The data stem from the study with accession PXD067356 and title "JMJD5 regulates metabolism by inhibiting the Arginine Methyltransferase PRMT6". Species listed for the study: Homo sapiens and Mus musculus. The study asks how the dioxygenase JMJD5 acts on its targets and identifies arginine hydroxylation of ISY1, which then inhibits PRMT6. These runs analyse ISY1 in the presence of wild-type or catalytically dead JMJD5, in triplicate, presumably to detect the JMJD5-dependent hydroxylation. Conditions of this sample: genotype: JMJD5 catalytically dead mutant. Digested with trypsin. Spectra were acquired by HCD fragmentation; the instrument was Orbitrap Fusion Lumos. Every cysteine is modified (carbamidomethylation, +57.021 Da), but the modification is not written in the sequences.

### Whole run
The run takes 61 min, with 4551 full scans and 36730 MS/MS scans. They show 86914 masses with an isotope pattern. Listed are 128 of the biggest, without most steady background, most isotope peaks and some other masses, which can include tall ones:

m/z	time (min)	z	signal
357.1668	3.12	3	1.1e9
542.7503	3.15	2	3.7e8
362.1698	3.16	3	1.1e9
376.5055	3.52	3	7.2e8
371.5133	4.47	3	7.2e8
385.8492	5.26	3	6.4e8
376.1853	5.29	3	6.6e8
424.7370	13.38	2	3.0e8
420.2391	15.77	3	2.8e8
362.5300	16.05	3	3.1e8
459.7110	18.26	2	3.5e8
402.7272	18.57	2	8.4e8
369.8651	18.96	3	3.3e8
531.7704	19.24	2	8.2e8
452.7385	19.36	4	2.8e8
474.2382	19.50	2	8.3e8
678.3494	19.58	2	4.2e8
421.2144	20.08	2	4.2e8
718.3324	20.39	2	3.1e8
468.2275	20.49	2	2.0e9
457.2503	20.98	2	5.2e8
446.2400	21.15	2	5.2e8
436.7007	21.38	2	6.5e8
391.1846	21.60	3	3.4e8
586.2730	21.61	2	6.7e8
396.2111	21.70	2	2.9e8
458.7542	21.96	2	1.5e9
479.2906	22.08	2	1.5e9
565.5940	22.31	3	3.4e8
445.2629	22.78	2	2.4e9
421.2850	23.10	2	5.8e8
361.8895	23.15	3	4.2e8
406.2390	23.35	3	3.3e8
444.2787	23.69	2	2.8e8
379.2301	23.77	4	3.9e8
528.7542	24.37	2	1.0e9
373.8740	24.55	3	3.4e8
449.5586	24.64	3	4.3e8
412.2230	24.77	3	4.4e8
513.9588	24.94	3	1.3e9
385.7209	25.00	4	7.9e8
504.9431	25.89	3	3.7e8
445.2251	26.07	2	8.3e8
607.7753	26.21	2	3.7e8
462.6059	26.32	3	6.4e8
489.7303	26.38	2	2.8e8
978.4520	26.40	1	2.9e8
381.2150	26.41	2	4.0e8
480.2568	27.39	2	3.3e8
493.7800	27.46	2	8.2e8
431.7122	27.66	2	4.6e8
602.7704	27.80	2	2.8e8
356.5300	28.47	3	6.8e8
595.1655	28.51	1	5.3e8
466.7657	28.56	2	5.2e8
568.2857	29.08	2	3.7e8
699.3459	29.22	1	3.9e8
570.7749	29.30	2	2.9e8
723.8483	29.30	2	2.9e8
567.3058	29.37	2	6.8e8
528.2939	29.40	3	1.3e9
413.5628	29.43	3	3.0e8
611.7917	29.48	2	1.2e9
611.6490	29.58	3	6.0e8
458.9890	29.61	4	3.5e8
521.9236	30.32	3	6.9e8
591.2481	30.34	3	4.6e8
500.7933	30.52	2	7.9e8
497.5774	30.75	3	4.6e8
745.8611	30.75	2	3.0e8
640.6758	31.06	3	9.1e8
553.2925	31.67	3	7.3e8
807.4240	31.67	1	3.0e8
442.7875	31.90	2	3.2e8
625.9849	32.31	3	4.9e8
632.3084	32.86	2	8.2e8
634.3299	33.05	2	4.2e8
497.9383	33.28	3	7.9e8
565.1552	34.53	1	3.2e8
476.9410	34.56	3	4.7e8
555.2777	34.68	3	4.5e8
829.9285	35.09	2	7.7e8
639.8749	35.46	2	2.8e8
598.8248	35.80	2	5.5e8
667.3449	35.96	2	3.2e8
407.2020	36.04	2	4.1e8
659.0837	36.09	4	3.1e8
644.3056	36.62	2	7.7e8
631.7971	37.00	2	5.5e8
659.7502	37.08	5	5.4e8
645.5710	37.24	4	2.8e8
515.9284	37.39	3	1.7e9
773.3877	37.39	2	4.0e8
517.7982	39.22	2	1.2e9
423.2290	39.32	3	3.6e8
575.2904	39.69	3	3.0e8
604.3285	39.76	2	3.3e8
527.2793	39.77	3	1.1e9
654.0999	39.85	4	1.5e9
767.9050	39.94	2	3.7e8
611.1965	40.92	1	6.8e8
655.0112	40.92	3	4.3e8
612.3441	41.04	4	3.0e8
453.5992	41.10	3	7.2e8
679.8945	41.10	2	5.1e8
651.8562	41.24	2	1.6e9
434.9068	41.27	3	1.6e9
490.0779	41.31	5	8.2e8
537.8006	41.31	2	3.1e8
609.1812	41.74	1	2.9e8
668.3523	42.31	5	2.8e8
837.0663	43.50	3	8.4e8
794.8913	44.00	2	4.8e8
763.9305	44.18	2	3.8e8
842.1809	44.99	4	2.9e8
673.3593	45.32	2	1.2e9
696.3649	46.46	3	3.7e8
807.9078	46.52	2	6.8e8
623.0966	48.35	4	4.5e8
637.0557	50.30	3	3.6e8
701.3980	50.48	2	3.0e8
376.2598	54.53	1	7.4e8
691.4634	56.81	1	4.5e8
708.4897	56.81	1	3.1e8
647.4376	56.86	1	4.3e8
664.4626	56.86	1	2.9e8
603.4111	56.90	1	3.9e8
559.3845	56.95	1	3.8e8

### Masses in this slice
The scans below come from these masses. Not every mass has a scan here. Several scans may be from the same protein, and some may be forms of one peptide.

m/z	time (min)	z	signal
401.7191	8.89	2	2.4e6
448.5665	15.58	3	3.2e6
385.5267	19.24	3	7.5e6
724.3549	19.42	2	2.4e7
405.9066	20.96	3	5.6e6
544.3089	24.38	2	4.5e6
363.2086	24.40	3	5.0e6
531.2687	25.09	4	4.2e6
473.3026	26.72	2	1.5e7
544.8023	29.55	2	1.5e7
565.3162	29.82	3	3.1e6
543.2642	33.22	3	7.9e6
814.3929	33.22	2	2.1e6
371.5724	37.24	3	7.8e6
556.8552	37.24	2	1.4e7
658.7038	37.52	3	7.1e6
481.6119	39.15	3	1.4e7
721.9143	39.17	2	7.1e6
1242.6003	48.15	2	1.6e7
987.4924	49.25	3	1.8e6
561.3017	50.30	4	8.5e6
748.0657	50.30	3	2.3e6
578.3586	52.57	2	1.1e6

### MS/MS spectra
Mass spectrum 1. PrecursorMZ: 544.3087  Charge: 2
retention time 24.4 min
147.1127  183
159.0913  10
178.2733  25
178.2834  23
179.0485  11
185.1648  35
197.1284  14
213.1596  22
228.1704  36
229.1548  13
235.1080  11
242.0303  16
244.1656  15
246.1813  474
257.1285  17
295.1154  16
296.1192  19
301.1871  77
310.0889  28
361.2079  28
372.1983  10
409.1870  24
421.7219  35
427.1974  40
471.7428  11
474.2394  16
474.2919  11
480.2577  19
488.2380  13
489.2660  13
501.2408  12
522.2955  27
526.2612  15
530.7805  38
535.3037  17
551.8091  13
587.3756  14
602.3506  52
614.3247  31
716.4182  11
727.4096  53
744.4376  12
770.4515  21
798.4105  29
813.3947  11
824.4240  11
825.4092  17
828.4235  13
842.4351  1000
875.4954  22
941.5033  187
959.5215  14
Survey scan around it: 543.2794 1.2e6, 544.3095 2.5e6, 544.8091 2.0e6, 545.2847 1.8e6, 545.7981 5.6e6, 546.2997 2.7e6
Identified fragments: 842.4351 [b7+], 246.1813 [y2+], 941.5033 [b8+], 147.1127 [y1+], 727.4096 [b6+], 228.1704 [y2-H2O+], 421.7219 [b7++], 614.3247 [b5+], 361.2079 [y3+], 535.3037 [precursor-H2O++], 825.4092 [b7-NH3+], 587.3756 [y5+], 229.1548 [y2-NH3+], 501.2408 [b4+], 474.2919 [y4+], 824.4240 [b7-H2O+], 716.4182 [y6+], 372.1983 [b3+]
Peptide: TNRELLDVK 99%
From: Uveal autoantigen with coiled-coil domains and ankyrin repeats (UACA, Q9BZF9)

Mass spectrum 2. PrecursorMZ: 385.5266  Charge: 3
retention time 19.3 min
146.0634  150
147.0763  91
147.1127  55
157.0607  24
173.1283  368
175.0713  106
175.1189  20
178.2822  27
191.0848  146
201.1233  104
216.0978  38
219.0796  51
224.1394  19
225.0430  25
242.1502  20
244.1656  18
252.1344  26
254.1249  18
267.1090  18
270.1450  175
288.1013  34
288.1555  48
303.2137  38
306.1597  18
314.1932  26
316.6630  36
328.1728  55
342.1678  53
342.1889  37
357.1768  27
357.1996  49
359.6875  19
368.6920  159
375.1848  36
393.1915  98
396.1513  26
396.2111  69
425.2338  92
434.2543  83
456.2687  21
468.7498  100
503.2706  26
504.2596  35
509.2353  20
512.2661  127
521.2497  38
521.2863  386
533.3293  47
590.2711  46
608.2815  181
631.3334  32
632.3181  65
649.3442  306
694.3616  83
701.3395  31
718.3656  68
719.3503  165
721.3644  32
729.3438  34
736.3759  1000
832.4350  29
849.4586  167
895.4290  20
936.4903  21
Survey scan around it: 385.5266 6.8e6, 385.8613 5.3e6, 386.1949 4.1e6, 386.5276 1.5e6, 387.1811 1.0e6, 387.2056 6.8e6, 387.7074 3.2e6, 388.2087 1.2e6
Identified fragments: 736.3759 [y6+], 521.2863 [y4+], 173.1283 [int SL-CO], 649.3442 [y5+], 270.1450 [int SSL-H2O], 849.4586 [y7+], 719.3503 [y6-NH3+], 368.6920 [y6++], 191.0848 [a2+], 512.2661 [y9++], 175.0713 [int SS], 201.1233 [int SL], 468.7498 [y8++], 425.2338 [y7++], 147.0763 [int SS-CO], 434.2543 [y3+], 718.3656 [y6-H2O+], 632.3181 [y5-NH3+], 147.1127 [y1+], 219.0796 [b2+], 288.1555 [int SSL], 303.2137 [y2+], 216.0978 [int SQ], 375.1848 [int SSLS], 316.6630 [y5-NH3++], 504.2596 [y4-NH3+], 288.1013 [b3-H2O+], 631.3334 [y5-H2O+], 832.4350 [y7-NH3+], 503.2706 [y4-H2O+], 157.0607 [int SS-H2O], 936.4903 [y8+], 359.6875 [y6-H2O++]
Peptide: MSSLSQSMRK 99%
From: Uveal autoantigen with coiled-coil domains and ankyrin repeats (UACA, Q9BZF9)

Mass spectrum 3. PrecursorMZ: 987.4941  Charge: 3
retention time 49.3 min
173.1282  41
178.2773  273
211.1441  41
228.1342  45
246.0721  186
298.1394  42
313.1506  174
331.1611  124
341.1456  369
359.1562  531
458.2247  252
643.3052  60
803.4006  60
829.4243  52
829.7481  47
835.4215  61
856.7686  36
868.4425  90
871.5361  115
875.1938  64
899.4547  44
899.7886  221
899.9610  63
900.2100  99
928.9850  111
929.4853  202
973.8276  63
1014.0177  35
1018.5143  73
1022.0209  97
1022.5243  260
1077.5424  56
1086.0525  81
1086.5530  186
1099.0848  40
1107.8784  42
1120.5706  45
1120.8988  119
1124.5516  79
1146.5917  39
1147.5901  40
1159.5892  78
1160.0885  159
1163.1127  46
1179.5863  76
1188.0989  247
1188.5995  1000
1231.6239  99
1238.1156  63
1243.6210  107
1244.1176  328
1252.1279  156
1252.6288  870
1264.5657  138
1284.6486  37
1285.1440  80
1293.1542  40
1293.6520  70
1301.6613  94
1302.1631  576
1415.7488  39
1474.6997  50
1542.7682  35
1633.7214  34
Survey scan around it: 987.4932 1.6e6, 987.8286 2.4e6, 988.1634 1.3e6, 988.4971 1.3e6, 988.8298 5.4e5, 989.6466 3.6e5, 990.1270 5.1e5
Identified fragments: 359.1562 [b3+], 341.1456 [b3-H2O+], 458.2247 [b4+], 1188.0989 [y20++], 929.4853 [y16++ 13C], 1086.5530 [y18++ 13C], 246.0721 [b2+], 1160.0885 [y19++ 13C], 1252.1279 [y21++], 331.1611 [a3+], 871.5361 [y7+], 928.9850 [y16++], 1243.6210 [y21-NH3++], 1022.0209 [y17++], 1301.6613 [y22++], 1086.0525 [y18++], 1159.5892 [y19++], 1179.5863 [y20-NH3++], 1293.6520 [y22-NH3++ 13C], 643.3052 [b6+], 1077.5424 [y18-NH3++], 1147.5901 [y9+ 13C], 1293.1542 [y22-NH3++], 1146.5917 [y9+]
Peptide: [Carbamyl]-DSIVQGFQWGTREGPLCDELIRNVK 35%
From: 116 kDa U5 small nuclear ribonucleoprotein component (EFTUD2, Q15029), if the peptide is right

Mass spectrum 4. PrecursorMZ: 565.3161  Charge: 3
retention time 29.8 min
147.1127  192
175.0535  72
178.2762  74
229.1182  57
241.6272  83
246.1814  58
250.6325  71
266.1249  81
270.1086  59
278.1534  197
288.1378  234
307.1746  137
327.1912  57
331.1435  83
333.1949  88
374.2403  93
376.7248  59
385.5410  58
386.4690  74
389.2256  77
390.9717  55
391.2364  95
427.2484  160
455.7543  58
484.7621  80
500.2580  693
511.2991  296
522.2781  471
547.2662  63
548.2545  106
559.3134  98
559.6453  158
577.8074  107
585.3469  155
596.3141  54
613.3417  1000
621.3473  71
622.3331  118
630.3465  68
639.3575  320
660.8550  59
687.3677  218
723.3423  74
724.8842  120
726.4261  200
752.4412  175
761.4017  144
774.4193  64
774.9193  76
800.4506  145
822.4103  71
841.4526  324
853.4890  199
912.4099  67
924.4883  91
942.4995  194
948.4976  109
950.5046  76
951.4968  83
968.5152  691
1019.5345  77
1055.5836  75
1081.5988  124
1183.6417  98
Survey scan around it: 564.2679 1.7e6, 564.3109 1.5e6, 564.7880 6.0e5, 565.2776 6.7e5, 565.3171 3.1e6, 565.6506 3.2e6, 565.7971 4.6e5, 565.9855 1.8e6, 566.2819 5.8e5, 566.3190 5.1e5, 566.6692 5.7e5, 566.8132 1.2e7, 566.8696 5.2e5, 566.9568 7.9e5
Identified fragments: 613.3417 [b5+], 500.2580 [b4+], 968.5152 [y8+], 841.4526 [b7+], 639.3575 [y5+], 511.2991 [y4+], 726.4261 [b6+], 853.4890 [y7+], 942.4995 [b8+], 147.1127 [y1+], 752.4412 [y6+], 427.2484 [y7++], 559.6453 [precursor-NH3+++], 585.3469 [a5+], 307.1746 [b5++], 1081.5988 [y9+], 724.8842 [b12++], 622.3331 [y5-NH3+], 1183.6417 [b10+], 559.3134 [precursor-H2O+++], 374.2403 [y3+], 924.4883 [b8-H2O+], 241.6272 [b4-H2O++], 951.4968 [y8-NH3+], 266.1249 [int QH], 484.7621 [y8++], 950.5046 [y8-H2O+], 774.9193 [b13++ 13C], 1055.5836 [b9+], 250.6325 [b4++], 774.4193 [b13++], 660.8550 [b11++], 376.7248 [y6++], 246.1814 [y2+], 229.1182 [int ID], 596.3141 [b5-NH3+]
Peptide: RQSQLIDTLQHQVK 99%
From: Uveal autoantigen with coiled-coil domains and ankyrin repeats (UACA, Q9BZF9)
Further peaks fit a co-eluting peptide: MAQLGPISDAK/2 at m/z 565.80, with 331.1435 [b3+], 630.3465 [y6+], 687.3677 [y7+], 800.4506 [y8+]

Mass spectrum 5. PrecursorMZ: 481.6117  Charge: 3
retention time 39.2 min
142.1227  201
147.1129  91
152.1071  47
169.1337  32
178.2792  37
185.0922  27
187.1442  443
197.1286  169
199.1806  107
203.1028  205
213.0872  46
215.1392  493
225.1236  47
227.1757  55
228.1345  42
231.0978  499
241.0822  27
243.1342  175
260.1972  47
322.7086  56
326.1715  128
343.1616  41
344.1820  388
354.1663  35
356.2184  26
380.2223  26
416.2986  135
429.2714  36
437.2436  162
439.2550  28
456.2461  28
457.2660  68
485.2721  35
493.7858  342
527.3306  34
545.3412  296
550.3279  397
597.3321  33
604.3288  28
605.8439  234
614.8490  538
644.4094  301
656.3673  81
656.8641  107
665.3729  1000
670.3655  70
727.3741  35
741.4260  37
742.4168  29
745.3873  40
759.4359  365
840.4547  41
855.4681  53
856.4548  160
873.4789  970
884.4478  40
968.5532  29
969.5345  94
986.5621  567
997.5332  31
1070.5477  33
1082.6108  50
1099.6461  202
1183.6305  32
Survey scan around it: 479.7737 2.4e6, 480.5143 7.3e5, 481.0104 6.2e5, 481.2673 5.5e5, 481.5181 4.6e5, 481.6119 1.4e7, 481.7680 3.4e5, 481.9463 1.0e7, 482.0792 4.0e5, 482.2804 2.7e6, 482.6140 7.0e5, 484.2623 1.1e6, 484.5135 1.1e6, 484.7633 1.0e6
Identified fragments: 665.3729 [y11++], 873.4789 [y7+], 986.5621 [y8+], 614.8490 [y10++], 231.0978 [int TE], 215.1392 [b2+], 187.1442 [a2+], 550.3279 [y9++], 344.1820 [b3+], 759.4359 [y6+], 493.7858 [y8++], 644.4094 [y5+], 545.3412 [y4+], 605.8439 [y10-H2O++], 203.1028 [int TE-CO], 1099.6461 [y9+], 243.1342 [int EL], 197.1286 [b2-H2O+], 437.2436 [y7++], 856.4548 [y7-NH3+], 416.2986 [y3+], 326.1715 [b3-H2O+], 199.1806 [int LL-CO], 656.8641 [y11-NH3++], 969.5345 [y8-NH3+], 147.1129 [y1+], 656.3673 [y11-H2O++], 457.2660 [b4+], 322.7086 [y5++], 227.1757 [int LL], 855.4681 [y7-H2O+], 260.1972 [y2+], 225.1236 [int EL-H2O], 213.0872 [int TE-H2O], 228.1345 [int LN], 343.1616 [int LND], 741.4260 [y6-H2O+], 429.2714 [a4+], 485.2721 [y8-NH3++], 527.3306 [y4-H2O+], 1183.6305 [b10+], 968.5532 [y8-H2O+], 742.4168 [y6-NH3+], 439.2550 [b4-H2O+], 456.2461 [int LLND], 356.2184 [int ELL], 380.2223 [y6++]
Peptide: ITELLNDVERLK 99%
From: Uveal autoantigen with coiled-coil domains and ankyrin repeats (UACA, Q9BZF9)

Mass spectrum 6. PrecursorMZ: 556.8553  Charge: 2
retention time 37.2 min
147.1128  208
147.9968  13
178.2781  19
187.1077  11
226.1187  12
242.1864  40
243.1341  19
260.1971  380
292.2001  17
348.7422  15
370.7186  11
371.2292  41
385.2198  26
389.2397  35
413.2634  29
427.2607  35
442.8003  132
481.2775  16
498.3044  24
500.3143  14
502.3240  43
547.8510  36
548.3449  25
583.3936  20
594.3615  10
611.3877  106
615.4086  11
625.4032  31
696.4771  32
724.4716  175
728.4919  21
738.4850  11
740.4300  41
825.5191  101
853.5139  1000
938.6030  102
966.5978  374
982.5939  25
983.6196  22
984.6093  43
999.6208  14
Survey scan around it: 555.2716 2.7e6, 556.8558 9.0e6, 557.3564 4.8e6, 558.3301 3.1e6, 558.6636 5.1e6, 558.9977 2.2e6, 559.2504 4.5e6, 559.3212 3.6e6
Identified fragments: 853.5139 [b7+], 260.1971 [y2+], 966.5978 [b8+], 147.1128 [y1+], 724.4716 [b6+], 442.8003 [y7++], 611.3877 [b5+], 938.6030 [a8+], 825.5191 [a7+], 502.3240 [y4+], 371.2292 [y3-H2O+], 242.1864 [y2-H2O+], 547.8510 [precursor-H2O++], 389.2397 [y3+], 427.2607 [b7++], 696.4771 [a6+], 385.2198 [b3+], 982.5939 [y8-NH3+], 548.3449 [precursor-NH3++], 498.3044 [b4+], 728.4919 [y6+], 583.3936 [a5+], 243.1341 [int LE], 481.2775 [b4-NH3+], 999.6208 [y8+], 500.3143 [y8++], 615.4086 [y5+], 594.3615 [b5-NH3+]
Peptide: IDRLILELK 99%
From: 116 kDa U5 small nuclear ribonucleoprotein component (EFTUD2, Q15029) (or a close relative)

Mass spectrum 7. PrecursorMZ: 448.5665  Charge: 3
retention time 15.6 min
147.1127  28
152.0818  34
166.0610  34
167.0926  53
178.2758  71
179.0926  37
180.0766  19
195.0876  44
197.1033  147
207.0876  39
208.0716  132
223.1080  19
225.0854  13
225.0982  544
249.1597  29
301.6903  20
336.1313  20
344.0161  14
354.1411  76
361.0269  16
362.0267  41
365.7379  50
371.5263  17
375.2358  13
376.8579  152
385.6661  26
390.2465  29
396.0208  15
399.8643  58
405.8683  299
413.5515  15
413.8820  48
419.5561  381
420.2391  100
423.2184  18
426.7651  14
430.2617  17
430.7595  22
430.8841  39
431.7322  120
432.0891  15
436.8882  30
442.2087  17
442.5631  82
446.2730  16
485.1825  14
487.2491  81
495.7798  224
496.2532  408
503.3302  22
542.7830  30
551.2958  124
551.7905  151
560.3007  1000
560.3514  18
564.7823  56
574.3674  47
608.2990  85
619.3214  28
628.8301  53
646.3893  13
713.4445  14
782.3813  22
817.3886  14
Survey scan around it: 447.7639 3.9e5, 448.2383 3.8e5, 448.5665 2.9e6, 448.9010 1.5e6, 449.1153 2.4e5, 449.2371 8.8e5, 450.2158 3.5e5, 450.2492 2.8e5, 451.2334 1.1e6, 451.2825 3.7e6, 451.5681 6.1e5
Identified fragments: 560.3007 [y9++], 225.0982 [b2+], 419.5561 [y10+++], 495.7798 [y8++], 551.7905 [y9-NH3++], 197.1033 [a2+], 551.2958 [y9-H2O++], 442.5631 [precursor-H2O+++], 354.1411 [b3+], 628.8301 [y10++], 365.7379 [y6++], 574.3674 [y5+], 207.0876 [b2-H2O+], 390.2465 [y3+], 147.1127 [y1+], 385.6661 [b6++], 503.3302 [y4+], 336.1313 [b3-H2O+], 430.2617 [y7++], 485.1825 [b4+], 713.4445 [y6-NH3+]
Peptide: SHEMERALSRK 99%
From: Uveal autoantigen with coiled-coil domains and ankyrin repeats (UACA, Q9BZF9)

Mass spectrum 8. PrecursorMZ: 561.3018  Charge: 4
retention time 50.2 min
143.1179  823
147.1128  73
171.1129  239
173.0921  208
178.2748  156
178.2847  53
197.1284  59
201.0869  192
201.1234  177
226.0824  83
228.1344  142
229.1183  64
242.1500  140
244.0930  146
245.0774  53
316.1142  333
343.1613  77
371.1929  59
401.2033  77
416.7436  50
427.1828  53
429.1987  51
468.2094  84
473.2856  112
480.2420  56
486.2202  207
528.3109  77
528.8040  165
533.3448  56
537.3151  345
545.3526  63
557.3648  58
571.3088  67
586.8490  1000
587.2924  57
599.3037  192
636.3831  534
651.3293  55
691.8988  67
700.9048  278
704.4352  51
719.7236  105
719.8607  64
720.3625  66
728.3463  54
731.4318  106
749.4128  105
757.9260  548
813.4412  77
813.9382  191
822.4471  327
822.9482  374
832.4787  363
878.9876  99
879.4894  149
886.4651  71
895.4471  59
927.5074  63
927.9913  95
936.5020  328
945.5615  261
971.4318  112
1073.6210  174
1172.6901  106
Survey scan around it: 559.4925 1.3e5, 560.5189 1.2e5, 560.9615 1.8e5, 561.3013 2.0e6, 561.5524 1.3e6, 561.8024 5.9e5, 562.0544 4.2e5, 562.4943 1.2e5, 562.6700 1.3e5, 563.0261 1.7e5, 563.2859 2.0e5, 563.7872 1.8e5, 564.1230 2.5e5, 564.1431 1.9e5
Identified fragments: 586.8490 [y9++], 143.1179 [a2+], 757.9260 [y12++], 636.3831 [y10++], 822.9482 [y13++ 13C], 832.4787 [y6+], 537.3151 [y8++], 316.1142 [int AED], 936.5020 [y15++], 822.4471 [y13++], 700.9048 [y11++], 945.5615 [y7+], 171.1129 [b2+], 173.0921 [int AE-CO], 486.2202 [b5+], 201.0869 [int AE], 599.3037 [b6+], 813.9382 [y13-NH3++], 201.1234 [int DI-CO], 1073.6210 [y8+], 528.8040 [y8-NH3++], 879.4894 [y14++ 13C], 244.0930 [int EN], 228.1344 [int VQ], 242.1500 [b3+], 473.2856 [y7++], 971.4318 [b9+], 1172.6901 [y9+], 731.4318 [y5+], 749.4128 [y12-NH3++], 878.9876 [y14++], 927.9913 [y15-NH3++], 468.2094 [b5-H2O+], 226.0824 [int EN-H2O], 343.1613 [int NEV], 813.4412 [y13-H2O++], 528.3109 [y8-H2O++], 147.1128 [y1+], 691.8988 [y11-H2O++], 571.3088 [a6+], 229.1183 [int DI], 545.3526 [y4+], 371.1929 [b4+], 728.3463 [b7+], 245.0774 [int ED], 429.1987 [int LAED], 416.7436 [y6++]
Peptide: GLAEDIENEVVQITWNRKK 99%
From: 116 kDa U5 small nuclear ribonucleoprotein component (EFTUD2, Q15029)

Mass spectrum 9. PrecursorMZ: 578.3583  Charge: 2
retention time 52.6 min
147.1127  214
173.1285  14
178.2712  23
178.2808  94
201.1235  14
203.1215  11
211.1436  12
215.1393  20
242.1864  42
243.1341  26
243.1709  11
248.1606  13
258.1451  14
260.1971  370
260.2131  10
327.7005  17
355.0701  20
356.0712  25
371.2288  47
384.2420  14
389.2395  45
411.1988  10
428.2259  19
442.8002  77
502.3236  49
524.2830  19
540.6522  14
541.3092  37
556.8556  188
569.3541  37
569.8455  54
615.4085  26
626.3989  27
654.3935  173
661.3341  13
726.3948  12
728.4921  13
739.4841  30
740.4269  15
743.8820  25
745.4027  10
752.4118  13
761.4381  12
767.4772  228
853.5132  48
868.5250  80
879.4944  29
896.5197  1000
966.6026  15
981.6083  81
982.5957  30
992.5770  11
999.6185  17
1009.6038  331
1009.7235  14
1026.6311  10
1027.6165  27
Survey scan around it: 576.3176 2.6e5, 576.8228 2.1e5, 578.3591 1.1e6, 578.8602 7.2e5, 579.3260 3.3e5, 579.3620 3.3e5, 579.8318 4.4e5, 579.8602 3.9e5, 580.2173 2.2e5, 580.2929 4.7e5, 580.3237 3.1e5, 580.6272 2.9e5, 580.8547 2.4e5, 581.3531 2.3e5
Relative to scan 6, the neutral mass is about 43.01 Da heavier. Shared peaks include that scan's y1+, y2+, y3+, y4+, y5+, y6+, y7++ and y8+. Moved by the same mass: scan 6's b3+ to 428.2259, b4+ to 541.3092, b5+ to 654.3935, b6+ to 767.4772, b7+ to 896.5197.
Identified fragments: 896.5197 [b7+], 260.1971 [y2+], 1009.6038 [b8+], 767.4772 [b6+], 147.1127 [y1+], 654.3935 [b5+], 981.6083 [y8-H2O+], 868.5250 [a7+], 442.8002 [y7++], 569.8455 [precursor-NH3++], 502.3236 [y4+], 371.2288 [y3-H2O+], 389.2395 [y3+], 242.1864 [y2-H2O+], 541.3092 [b4+], 569.3541 [precursor-H2O++], 982.5957 [y8-NH3+], 739.4841 [a6+], 879.4944 [b7-NH3+], 626.3989 [a5+], 243.1341 [int LE], 615.4085 [y5+], 215.1393 [int LE-CO], 428.2259 [b3+], 524.2830 [b4-NH3+], 327.7005 [b5++], 999.6185 [y8+], 384.2420 [b6++], 728.4921 [y6+], 243.1709 [y2-NH3+], 992.5770 [b8-NH3+], 411.1988 [b3-NH3+]
Peptide: [Carbamyl]-IDRLILELK 90%
From: 116 kDa U5 small nuclear ribonucleoprotein component (EFTUD2, Q15029) (or a close relative)

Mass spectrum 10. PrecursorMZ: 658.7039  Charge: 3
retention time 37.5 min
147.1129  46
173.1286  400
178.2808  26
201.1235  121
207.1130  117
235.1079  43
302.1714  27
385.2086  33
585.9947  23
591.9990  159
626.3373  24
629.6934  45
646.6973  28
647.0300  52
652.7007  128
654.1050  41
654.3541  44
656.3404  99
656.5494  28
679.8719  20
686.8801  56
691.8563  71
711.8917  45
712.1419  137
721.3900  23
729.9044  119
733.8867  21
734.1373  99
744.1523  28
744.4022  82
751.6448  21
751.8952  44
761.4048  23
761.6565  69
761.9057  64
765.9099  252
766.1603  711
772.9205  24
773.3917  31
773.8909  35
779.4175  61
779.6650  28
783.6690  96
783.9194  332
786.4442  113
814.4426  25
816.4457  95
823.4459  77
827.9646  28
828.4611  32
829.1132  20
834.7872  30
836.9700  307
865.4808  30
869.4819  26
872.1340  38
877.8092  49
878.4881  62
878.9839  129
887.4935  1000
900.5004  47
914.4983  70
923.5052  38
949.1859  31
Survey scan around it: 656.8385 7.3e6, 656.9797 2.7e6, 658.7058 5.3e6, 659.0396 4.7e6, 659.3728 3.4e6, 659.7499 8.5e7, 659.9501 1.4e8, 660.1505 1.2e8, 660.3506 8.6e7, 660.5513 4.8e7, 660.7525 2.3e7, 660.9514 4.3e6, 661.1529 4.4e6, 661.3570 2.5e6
Identified fragments: 887.4935 [y15++], 173.1286 [a2+], 836.9700 [y14++], 591.9990 [y15+++], 878.9839 [b15++], 652.7007 [precursor-H2O+++], 201.1235 [b2+], 729.9044 [y12++], 786.4442 [y13++], 914.4983 [b16++], 878.4881 [y15-H2O++], 147.1129 [y1+], 629.6934 [y16+++], 385.2086 [b4-H2O+], 828.4611 [y14-NH3++], 827.9646 [y14-H2O++], 302.1714 [b3+], 814.4426 [y7-NH3+], 721.3900 [y12-NH3++]
Peptide: SLTTITELQRRIQESAK 90%
From: Uveal autoantigen with coiled-coil domains and ankyrin repeats (UACA, Q9BZF9)

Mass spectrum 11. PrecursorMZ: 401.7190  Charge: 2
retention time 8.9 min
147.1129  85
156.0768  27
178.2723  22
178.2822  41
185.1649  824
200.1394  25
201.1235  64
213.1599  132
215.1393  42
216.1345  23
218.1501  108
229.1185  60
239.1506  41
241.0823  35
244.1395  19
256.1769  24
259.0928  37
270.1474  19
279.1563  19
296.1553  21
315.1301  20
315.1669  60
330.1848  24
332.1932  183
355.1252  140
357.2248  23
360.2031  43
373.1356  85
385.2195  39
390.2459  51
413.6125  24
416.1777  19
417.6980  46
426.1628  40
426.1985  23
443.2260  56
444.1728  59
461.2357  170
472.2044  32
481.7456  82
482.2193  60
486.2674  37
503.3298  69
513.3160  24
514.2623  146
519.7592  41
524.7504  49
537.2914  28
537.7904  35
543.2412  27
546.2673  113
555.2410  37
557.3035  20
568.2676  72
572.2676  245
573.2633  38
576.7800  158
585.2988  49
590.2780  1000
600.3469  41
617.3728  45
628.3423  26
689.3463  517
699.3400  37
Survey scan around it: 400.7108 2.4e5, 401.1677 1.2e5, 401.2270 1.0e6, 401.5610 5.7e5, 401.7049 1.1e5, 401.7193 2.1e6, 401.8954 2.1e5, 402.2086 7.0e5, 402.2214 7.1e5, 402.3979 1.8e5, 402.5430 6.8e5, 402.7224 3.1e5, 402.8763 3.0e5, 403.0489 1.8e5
Identified fragments: 590.2780 [y5+], 185.1649 [a2+], 689.3463 [y6+], 572.2676 [y5-H2O+], 332.1932 [y3+], 461.2357 [y4+], 355.1252 [int EEN-H2O], 213.1599 [b2+], 218.1501 [y2+], 373.1356 [int EEN], 147.1129 [y1+], 568.2676 [b5-NH3+], 201.1235 [y2-NH3+], 229.1185 [int VE], 315.1669 [y3-NH3+], 444.1728 [int EENA], 443.2260 [y4-H2O+], 259.0928 [int EE], 241.0823 [int EE-H2O], 472.2044 [int VEEN], 200.1394 [y2-H2O+], 315.1301 [int ENA]
Peptide: LVEENAK 99%
From: Uveal autoantigen with coiled-coil domains and ankyrin repeats (UACA, Q9BZF9)

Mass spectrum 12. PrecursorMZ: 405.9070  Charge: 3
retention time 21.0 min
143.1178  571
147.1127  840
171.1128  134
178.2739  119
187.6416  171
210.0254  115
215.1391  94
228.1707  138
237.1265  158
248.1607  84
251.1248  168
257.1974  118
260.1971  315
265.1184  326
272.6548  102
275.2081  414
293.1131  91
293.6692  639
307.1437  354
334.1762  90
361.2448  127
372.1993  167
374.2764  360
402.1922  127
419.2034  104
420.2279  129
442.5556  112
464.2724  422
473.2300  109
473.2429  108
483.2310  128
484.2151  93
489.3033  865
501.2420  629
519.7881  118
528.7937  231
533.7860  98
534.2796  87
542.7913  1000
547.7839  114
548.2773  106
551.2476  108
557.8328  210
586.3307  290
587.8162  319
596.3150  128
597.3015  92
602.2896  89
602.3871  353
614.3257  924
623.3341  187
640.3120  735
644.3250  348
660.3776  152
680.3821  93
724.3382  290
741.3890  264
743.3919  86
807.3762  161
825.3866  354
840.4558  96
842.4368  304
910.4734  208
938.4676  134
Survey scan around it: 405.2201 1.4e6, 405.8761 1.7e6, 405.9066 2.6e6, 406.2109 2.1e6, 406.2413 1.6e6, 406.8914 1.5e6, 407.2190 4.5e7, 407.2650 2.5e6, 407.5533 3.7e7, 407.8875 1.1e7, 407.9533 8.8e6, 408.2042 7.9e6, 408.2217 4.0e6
Against scan 1, the neutral mass is about 128.10 Da heavier. The peaks in common include that scan's b3+, b4+, b5+, b7+ and y1+. Moved by the same mass: scan 1's y2+ to 374.2764 (y3+ here), y3+ to 489.3033 (y4+ here), y4+ to 602.3871 (y5+ here).
Identified fragments: 614.3257 [b5+], 489.3033 [y4+], 147.1127 [y1+], 501.2420 [b4+], 275.2081 [y2+], 374.2764 [y3+], 602.3871 [y5+], 842.4368 [b7+], 586.3307 [a5+], 557.8328 [y9++], 187.6416 [y3++], 251.1248 [b4++], 372.1993 [b3+], 596.3150 [b5-H2O+], 483.2310 [b4-H2O+], 257.1974 [y2-H2O+], 484.2151 [b4-NH3+], 597.3015 [b5-NH3+]
Peptide: TNRELLDVKK 99%
From: Uveal autoantigen with coiled-coil domains and ankyrin repeats (UACA, Q9BZF9)

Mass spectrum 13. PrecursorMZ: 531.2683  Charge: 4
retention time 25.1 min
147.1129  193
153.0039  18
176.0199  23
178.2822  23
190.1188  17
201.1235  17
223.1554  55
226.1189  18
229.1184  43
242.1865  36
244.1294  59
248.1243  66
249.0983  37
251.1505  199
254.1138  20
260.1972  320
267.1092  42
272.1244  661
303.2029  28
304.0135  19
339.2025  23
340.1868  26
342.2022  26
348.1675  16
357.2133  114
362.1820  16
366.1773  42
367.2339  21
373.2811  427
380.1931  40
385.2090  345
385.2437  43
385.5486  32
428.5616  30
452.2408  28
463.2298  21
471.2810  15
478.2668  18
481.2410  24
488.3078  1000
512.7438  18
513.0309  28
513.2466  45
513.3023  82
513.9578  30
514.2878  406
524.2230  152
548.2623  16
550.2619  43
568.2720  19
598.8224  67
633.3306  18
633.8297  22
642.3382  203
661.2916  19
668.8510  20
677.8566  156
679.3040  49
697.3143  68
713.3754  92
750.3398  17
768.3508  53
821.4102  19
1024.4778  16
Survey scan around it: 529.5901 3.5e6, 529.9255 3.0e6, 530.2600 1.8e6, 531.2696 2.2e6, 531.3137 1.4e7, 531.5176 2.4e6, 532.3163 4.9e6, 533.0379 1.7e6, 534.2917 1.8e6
Identified fragments: 272.1244 [int EAA], 260.1972 [y2+], 642.3382 [y11++], 147.1129 [y1+], 677.8566 [y12++], 713.3754 [y13++], 697.3143 [b6+], 598.8224 [y10++], 768.3508 [b7+], 679.3040 [b6-H2O+], 550.2619 [b5-H2O+], 267.1092 [b2+], 380.1931 [b3+], 249.0983 [b2-H2O+], 242.1865 [y2-H2O+], 428.5616 [y11+++], 452.2408 [y12+++], 481.2410 [b4+], 633.8297 [y11-NH3++], 463.2298 [b4-H2O+], 254.1138 [int EAA-H2O], 668.8510 [y12-H2O++], 568.2720 [b5+], 821.4102 [y15++], 633.3306 [y11-H2O++], 750.3398 [b7-H2O+], 362.1820 [b3-H2O+]
Peptide: EHLTSEAASGNHRLTEELK 99%
From: Uveal autoantigen with coiled-coil domains and ankyrin repeats (UACA, Q9BZF9)

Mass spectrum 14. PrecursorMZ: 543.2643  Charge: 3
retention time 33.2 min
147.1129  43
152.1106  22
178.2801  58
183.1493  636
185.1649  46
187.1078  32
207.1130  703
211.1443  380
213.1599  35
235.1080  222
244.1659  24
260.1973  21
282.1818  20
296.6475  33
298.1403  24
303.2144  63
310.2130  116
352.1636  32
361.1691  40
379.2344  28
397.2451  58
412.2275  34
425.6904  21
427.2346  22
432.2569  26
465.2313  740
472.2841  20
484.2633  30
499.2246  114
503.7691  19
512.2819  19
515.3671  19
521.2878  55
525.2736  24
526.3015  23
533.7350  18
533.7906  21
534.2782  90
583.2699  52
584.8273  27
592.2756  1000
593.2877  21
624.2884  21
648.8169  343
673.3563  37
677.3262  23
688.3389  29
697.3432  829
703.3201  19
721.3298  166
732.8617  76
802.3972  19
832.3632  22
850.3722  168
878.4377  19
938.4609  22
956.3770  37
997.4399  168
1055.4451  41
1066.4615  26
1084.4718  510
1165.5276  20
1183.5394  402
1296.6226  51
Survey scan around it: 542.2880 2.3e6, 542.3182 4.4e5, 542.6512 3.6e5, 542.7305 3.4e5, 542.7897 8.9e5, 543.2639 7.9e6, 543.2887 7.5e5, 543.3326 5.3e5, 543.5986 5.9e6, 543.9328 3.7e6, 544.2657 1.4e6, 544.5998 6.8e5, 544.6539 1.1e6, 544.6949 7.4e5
Identified fragments: 697.3432 [y11++], 465.2313 [y11+++], 207.1130 [a2+], 183.1493 [int PI-CO], 1084.4718 [y8+], 1183.5394 [y9+], 211.1443 [int PI], 648.8169 [y10++], 235.1080 [b2+], 850.3722 [y6+], 997.4399 [y7+], 721.3298 [y5+], 310.2130 [int PIV], 499.2246 [y7++], 732.8617 [y12++], 303.2144 [y2+], 397.2451 [int PIVS], 583.2699 [y9-H2O++], 1296.6226 [y10+], 185.1649 [int IV-CO], 147.1129 [y1+], 361.1691 [y5++], 673.3563 [int PIVSFE], 213.1599 [int IV], 296.6475 [y4++], 352.1636 [y5-H2O++], 187.1078 [int VS], 688.3389 [y11-H2O++], 432.2569 [y3+], 1066.4615 [y8-H2O+], 526.3015 [b5-H2O+], 427.2346 [b4-H2O+], 832.3632 [y6-H2O+], 152.1106 [y2++], 425.6904 [y6++], 282.1818 [int API], 1165.5276 [y9-H2O+], 703.3201 [y5-H2O+], 533.7350 [y8-H2O++]
Peptide: YAPIVSFEECERK 99%
From: Uveal autoantigen with coiled-coil domains and ankyrin repeats (UACA, Q9BZF9)

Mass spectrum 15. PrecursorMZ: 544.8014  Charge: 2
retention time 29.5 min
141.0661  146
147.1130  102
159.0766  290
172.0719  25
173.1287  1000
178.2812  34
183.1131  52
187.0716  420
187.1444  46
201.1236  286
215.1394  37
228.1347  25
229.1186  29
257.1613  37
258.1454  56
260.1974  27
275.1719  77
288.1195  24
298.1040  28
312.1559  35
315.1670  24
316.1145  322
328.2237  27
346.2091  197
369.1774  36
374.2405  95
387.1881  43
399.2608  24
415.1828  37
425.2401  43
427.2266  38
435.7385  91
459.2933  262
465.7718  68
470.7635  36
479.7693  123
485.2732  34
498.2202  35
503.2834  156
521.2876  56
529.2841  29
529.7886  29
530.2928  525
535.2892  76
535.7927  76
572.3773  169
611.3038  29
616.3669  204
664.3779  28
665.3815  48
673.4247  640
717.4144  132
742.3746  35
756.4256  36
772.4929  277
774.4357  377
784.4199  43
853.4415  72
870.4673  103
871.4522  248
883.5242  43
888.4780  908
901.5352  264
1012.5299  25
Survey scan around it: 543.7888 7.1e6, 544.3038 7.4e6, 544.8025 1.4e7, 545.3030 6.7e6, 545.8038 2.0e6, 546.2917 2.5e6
Identified fragments: 173.1287 [a2+], 888.4780 [y8+], 774.4357 [y7+], 159.0766 [int GT], 201.1236 [b2+], 871.4522 [y8-NH3+], 616.3669 [y5+], 503.2834 [y4+], 141.0661 [int GT-H2O], 717.4144 [y6+], 870.4673 [y8-H2O+], 147.1130 [y1+], 374.2405 [y3+], 435.7385 [y8-H2O++], 535.7927 [precursor-H2O++], 183.1131 [b2-H2O+], 187.1444 [int TI-CO], 215.1394 [int TI], 756.4256 [y7-H2O+], 485.2732 [y4-H2O+], 260.1974 [y2+], 172.0719 [int NG], 228.1347 [int LN], 315.1670 [b3+]
Peptide: SLNGTIENLK 99%
From: Uveal autoantigen with coiled-coil domains and ankyrin repeats (UACA, Q9BZF9)

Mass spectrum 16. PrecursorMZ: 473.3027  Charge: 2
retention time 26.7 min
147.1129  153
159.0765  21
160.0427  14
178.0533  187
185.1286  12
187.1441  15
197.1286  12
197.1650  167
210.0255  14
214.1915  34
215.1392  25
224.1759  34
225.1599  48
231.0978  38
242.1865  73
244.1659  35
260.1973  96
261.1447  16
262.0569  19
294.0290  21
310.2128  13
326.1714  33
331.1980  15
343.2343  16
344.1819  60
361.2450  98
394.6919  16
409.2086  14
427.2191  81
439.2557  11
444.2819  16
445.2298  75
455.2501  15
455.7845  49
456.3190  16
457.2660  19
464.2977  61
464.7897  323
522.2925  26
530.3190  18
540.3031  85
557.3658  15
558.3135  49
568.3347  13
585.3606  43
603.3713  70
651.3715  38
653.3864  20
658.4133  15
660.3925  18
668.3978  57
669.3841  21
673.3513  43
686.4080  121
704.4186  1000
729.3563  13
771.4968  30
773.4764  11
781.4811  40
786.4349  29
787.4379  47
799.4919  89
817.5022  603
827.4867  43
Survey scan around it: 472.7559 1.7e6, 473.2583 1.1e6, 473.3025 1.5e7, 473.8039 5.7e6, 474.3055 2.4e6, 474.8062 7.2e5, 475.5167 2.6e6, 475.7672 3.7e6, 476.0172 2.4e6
Identified fragments: 704.4186 [y6+], 817.5022 [y7+], 464.7897 [precursor-NH3++], 147.1129 [y1+], 686.4080 [b6+], 361.2450 [y3+], 260.1973 [y2+], 799.4919 [b7+], 445.2298 [int TELT], 242.1865 [b2+], 603.3713 [y5+], 464.2977 [precursor-H2O++], 344.1819 [int ITE], 668.3978 [b6-H2O+], 225.1599 [b2-NH3+], 585.3606 [b5+], 781.4811 [b7-H2O+], 231.0978 [int TE], 224.1759 [b2-H2O+], 214.1915 [a2+], 326.1714 [int ITE-H2O], 771.4968 [a7+], 215.1392 [int IT], 669.3841 [b6-NH3+], 457.2660 [int ITEL], 343.2343 [b3+], 456.3190 [y4-H2O+], 658.4133 [a6+], 557.3658 [a5+], 455.2501 [b4-NH3+], 187.1441 [int IT-CO], 568.3347 [b5-NH3+], 197.1286 [int IT-H2O]
Peptide: KITELTLK 99%
From: Uveal autoantigen with coiled-coil domains and ankyrin repeats (UACA, Q9BZF9)

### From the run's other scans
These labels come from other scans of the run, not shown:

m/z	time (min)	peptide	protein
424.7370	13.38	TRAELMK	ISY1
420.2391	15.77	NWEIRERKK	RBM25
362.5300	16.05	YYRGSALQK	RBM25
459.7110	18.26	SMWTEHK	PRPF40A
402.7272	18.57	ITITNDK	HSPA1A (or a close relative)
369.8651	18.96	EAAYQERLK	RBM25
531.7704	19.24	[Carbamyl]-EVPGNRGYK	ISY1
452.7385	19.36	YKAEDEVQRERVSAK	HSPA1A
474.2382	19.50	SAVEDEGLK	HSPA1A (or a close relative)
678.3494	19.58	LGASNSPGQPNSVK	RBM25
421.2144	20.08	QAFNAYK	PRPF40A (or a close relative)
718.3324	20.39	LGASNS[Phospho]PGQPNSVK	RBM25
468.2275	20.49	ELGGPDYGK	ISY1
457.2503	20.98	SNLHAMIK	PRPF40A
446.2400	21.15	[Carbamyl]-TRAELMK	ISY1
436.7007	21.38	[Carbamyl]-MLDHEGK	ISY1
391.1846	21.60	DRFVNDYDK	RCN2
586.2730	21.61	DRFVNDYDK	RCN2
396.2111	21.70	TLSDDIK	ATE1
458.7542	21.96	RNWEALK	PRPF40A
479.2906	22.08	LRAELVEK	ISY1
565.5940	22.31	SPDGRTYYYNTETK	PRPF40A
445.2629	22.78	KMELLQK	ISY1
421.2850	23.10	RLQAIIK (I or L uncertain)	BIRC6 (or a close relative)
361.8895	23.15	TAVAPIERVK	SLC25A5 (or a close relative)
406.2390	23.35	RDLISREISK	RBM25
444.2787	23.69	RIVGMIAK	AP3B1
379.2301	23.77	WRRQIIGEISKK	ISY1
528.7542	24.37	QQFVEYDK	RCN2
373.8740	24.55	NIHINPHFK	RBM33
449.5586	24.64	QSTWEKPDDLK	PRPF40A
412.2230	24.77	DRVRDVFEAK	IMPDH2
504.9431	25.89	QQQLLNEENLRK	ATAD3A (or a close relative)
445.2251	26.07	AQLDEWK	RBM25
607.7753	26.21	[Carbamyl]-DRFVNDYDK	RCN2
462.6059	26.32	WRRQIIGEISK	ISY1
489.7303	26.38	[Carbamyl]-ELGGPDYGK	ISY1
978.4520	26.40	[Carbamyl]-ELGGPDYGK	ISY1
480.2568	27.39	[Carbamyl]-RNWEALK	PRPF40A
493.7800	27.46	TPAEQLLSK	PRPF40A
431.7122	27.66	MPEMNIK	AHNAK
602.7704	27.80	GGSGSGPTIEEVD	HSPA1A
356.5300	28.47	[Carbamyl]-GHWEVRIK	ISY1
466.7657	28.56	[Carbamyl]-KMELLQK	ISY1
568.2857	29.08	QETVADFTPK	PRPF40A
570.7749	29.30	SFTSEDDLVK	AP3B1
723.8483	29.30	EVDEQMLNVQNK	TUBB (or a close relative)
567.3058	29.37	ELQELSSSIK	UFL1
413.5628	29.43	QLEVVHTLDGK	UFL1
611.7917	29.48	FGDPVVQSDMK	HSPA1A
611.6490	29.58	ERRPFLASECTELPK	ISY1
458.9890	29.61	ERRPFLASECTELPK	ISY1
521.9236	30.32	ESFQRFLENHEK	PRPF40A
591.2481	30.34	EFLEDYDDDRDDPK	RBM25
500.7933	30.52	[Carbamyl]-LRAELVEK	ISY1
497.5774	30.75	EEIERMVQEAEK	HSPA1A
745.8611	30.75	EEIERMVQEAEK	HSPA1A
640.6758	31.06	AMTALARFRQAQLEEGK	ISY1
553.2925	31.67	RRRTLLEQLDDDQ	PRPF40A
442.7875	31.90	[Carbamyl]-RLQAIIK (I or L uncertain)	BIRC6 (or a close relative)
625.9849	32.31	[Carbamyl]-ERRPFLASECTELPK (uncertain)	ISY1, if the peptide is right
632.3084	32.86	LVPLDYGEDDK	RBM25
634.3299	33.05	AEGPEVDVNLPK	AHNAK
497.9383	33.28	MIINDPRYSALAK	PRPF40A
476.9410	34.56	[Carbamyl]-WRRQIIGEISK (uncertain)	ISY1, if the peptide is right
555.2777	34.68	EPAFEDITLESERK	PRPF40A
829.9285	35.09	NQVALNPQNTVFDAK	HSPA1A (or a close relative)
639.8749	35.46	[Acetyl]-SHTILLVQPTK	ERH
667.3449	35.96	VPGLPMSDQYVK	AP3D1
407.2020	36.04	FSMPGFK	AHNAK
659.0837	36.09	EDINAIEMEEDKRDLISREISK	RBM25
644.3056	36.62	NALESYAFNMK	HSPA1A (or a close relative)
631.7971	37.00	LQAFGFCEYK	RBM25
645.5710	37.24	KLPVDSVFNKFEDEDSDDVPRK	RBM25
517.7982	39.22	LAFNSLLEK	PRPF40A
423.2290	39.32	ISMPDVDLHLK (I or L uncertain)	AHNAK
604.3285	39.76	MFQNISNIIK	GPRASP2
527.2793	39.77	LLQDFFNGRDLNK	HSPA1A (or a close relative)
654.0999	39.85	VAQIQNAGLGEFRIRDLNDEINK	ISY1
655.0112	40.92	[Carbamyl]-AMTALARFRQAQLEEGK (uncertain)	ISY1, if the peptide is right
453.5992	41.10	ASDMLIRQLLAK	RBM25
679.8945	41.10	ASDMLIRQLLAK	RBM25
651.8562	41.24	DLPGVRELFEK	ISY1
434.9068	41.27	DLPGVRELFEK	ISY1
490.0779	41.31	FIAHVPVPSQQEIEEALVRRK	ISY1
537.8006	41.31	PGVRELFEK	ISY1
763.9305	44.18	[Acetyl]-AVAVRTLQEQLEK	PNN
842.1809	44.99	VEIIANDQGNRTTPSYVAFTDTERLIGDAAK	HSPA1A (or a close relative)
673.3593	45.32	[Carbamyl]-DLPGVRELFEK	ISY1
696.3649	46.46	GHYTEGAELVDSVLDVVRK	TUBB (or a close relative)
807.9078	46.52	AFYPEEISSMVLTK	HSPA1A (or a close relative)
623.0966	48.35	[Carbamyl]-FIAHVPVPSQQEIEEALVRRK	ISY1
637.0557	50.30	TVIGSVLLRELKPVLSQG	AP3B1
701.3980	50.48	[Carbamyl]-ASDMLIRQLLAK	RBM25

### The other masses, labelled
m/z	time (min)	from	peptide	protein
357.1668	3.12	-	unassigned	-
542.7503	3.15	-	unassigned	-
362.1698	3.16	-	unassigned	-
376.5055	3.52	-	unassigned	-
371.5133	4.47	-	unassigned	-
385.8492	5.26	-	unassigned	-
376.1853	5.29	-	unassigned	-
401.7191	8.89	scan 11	LVEENAK	UACA
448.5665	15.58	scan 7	SHEMERALSRK	UACA
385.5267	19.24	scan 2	MSSLSQSMRK	UACA
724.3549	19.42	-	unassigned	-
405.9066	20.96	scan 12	TNRELLDVKK	UACA
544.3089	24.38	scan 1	TNRELLDVK	UACA
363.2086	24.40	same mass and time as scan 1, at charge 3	TNRELLDVK	UACA
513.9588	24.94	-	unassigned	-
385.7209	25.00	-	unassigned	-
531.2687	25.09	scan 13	EHLTSEAASGNHRLTEELK	UACA
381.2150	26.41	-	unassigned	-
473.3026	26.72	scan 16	KITELTLK	UACA
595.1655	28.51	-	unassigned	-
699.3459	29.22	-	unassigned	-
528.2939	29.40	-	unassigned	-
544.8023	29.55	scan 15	SLNGTIENLK	UACA
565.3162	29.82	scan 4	RQSQLIDTLQHQVK	UACA
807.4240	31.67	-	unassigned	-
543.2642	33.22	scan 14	YAPIVSFEECERK	UACA
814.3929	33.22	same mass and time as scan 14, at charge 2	YAPIVSFEECERK	UACA
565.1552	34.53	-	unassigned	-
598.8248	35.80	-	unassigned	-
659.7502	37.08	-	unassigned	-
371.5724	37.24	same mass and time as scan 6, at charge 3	IDRLILELK	EFTUD2 (or a close relative)
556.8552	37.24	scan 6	IDRLILELK	EFTUD2 (or a close relative)
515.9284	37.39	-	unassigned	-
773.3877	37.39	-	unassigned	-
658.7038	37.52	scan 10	SLTTITELQRRIQESAK	UACA
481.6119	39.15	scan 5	ITELLNDVERLK	UACA
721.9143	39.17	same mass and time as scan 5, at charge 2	ITELLNDVERLK	UACA
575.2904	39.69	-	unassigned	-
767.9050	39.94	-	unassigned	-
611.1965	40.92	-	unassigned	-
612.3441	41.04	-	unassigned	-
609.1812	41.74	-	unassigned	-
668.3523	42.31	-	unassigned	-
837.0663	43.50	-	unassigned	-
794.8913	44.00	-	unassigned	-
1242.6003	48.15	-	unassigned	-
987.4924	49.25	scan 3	[Carbamyl]-DSIVQGFQWGTREGPLCDELIRNVK (only a guess)	EFTUD2, if the peptide is right
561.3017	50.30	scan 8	GLAEDIENEVVQITWNRKK	EFTUD2
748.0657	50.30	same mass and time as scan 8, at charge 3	GLAEDIENEVVQITWNRKK	EFTUD2
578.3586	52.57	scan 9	[Carbamyl]-IDRLILELK	EFTUD2 (or a close relative)
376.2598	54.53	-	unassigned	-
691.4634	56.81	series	likely a PEG-type polymer or detergent, one of a series with steps of C2H4O	-
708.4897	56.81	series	likely a PEG-type polymer or detergent, one of a series with steps of C2H4O	-
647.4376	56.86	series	likely a PEG-type polymer or detergent, one of a series with steps of C2H4O	-
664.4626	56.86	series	likely a PEG-type polymer or detergent, one of a series with steps of C2H4O	-
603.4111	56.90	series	likely a PEG-type polymer or detergent, one of a series with steps of C2H4O	-
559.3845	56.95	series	likely a PEG-type polymer or detergent, one of a series with steps of C2H4O	-

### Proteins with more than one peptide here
- Scans 1, 2, 4, 5, 7, 10, 11, 12, 13, 14, 15 and 16: 12 peptides of Uveal autoantigen with coiled-coil domains and ankyrin repeats (UACA, Q9BZF9). These scans cover residues 525-543, 704-711, 879-888, 932-941, 985-997, 1054-1064, 1089-1095, 1123-1132, 1296-1312, 1321-1332 and 1351-1364 of its 1416 residues.
- Scans 6, 8 and 9: 2 peptides of 116 kDa U5 small nuclear ribonucleoprotein component (EFTUD2, Q15029). These scans cover residues 260-268 and 695-713 of its 972 residues. 1 of the peptides could also come from a close relative. Scan 3 may belong here too.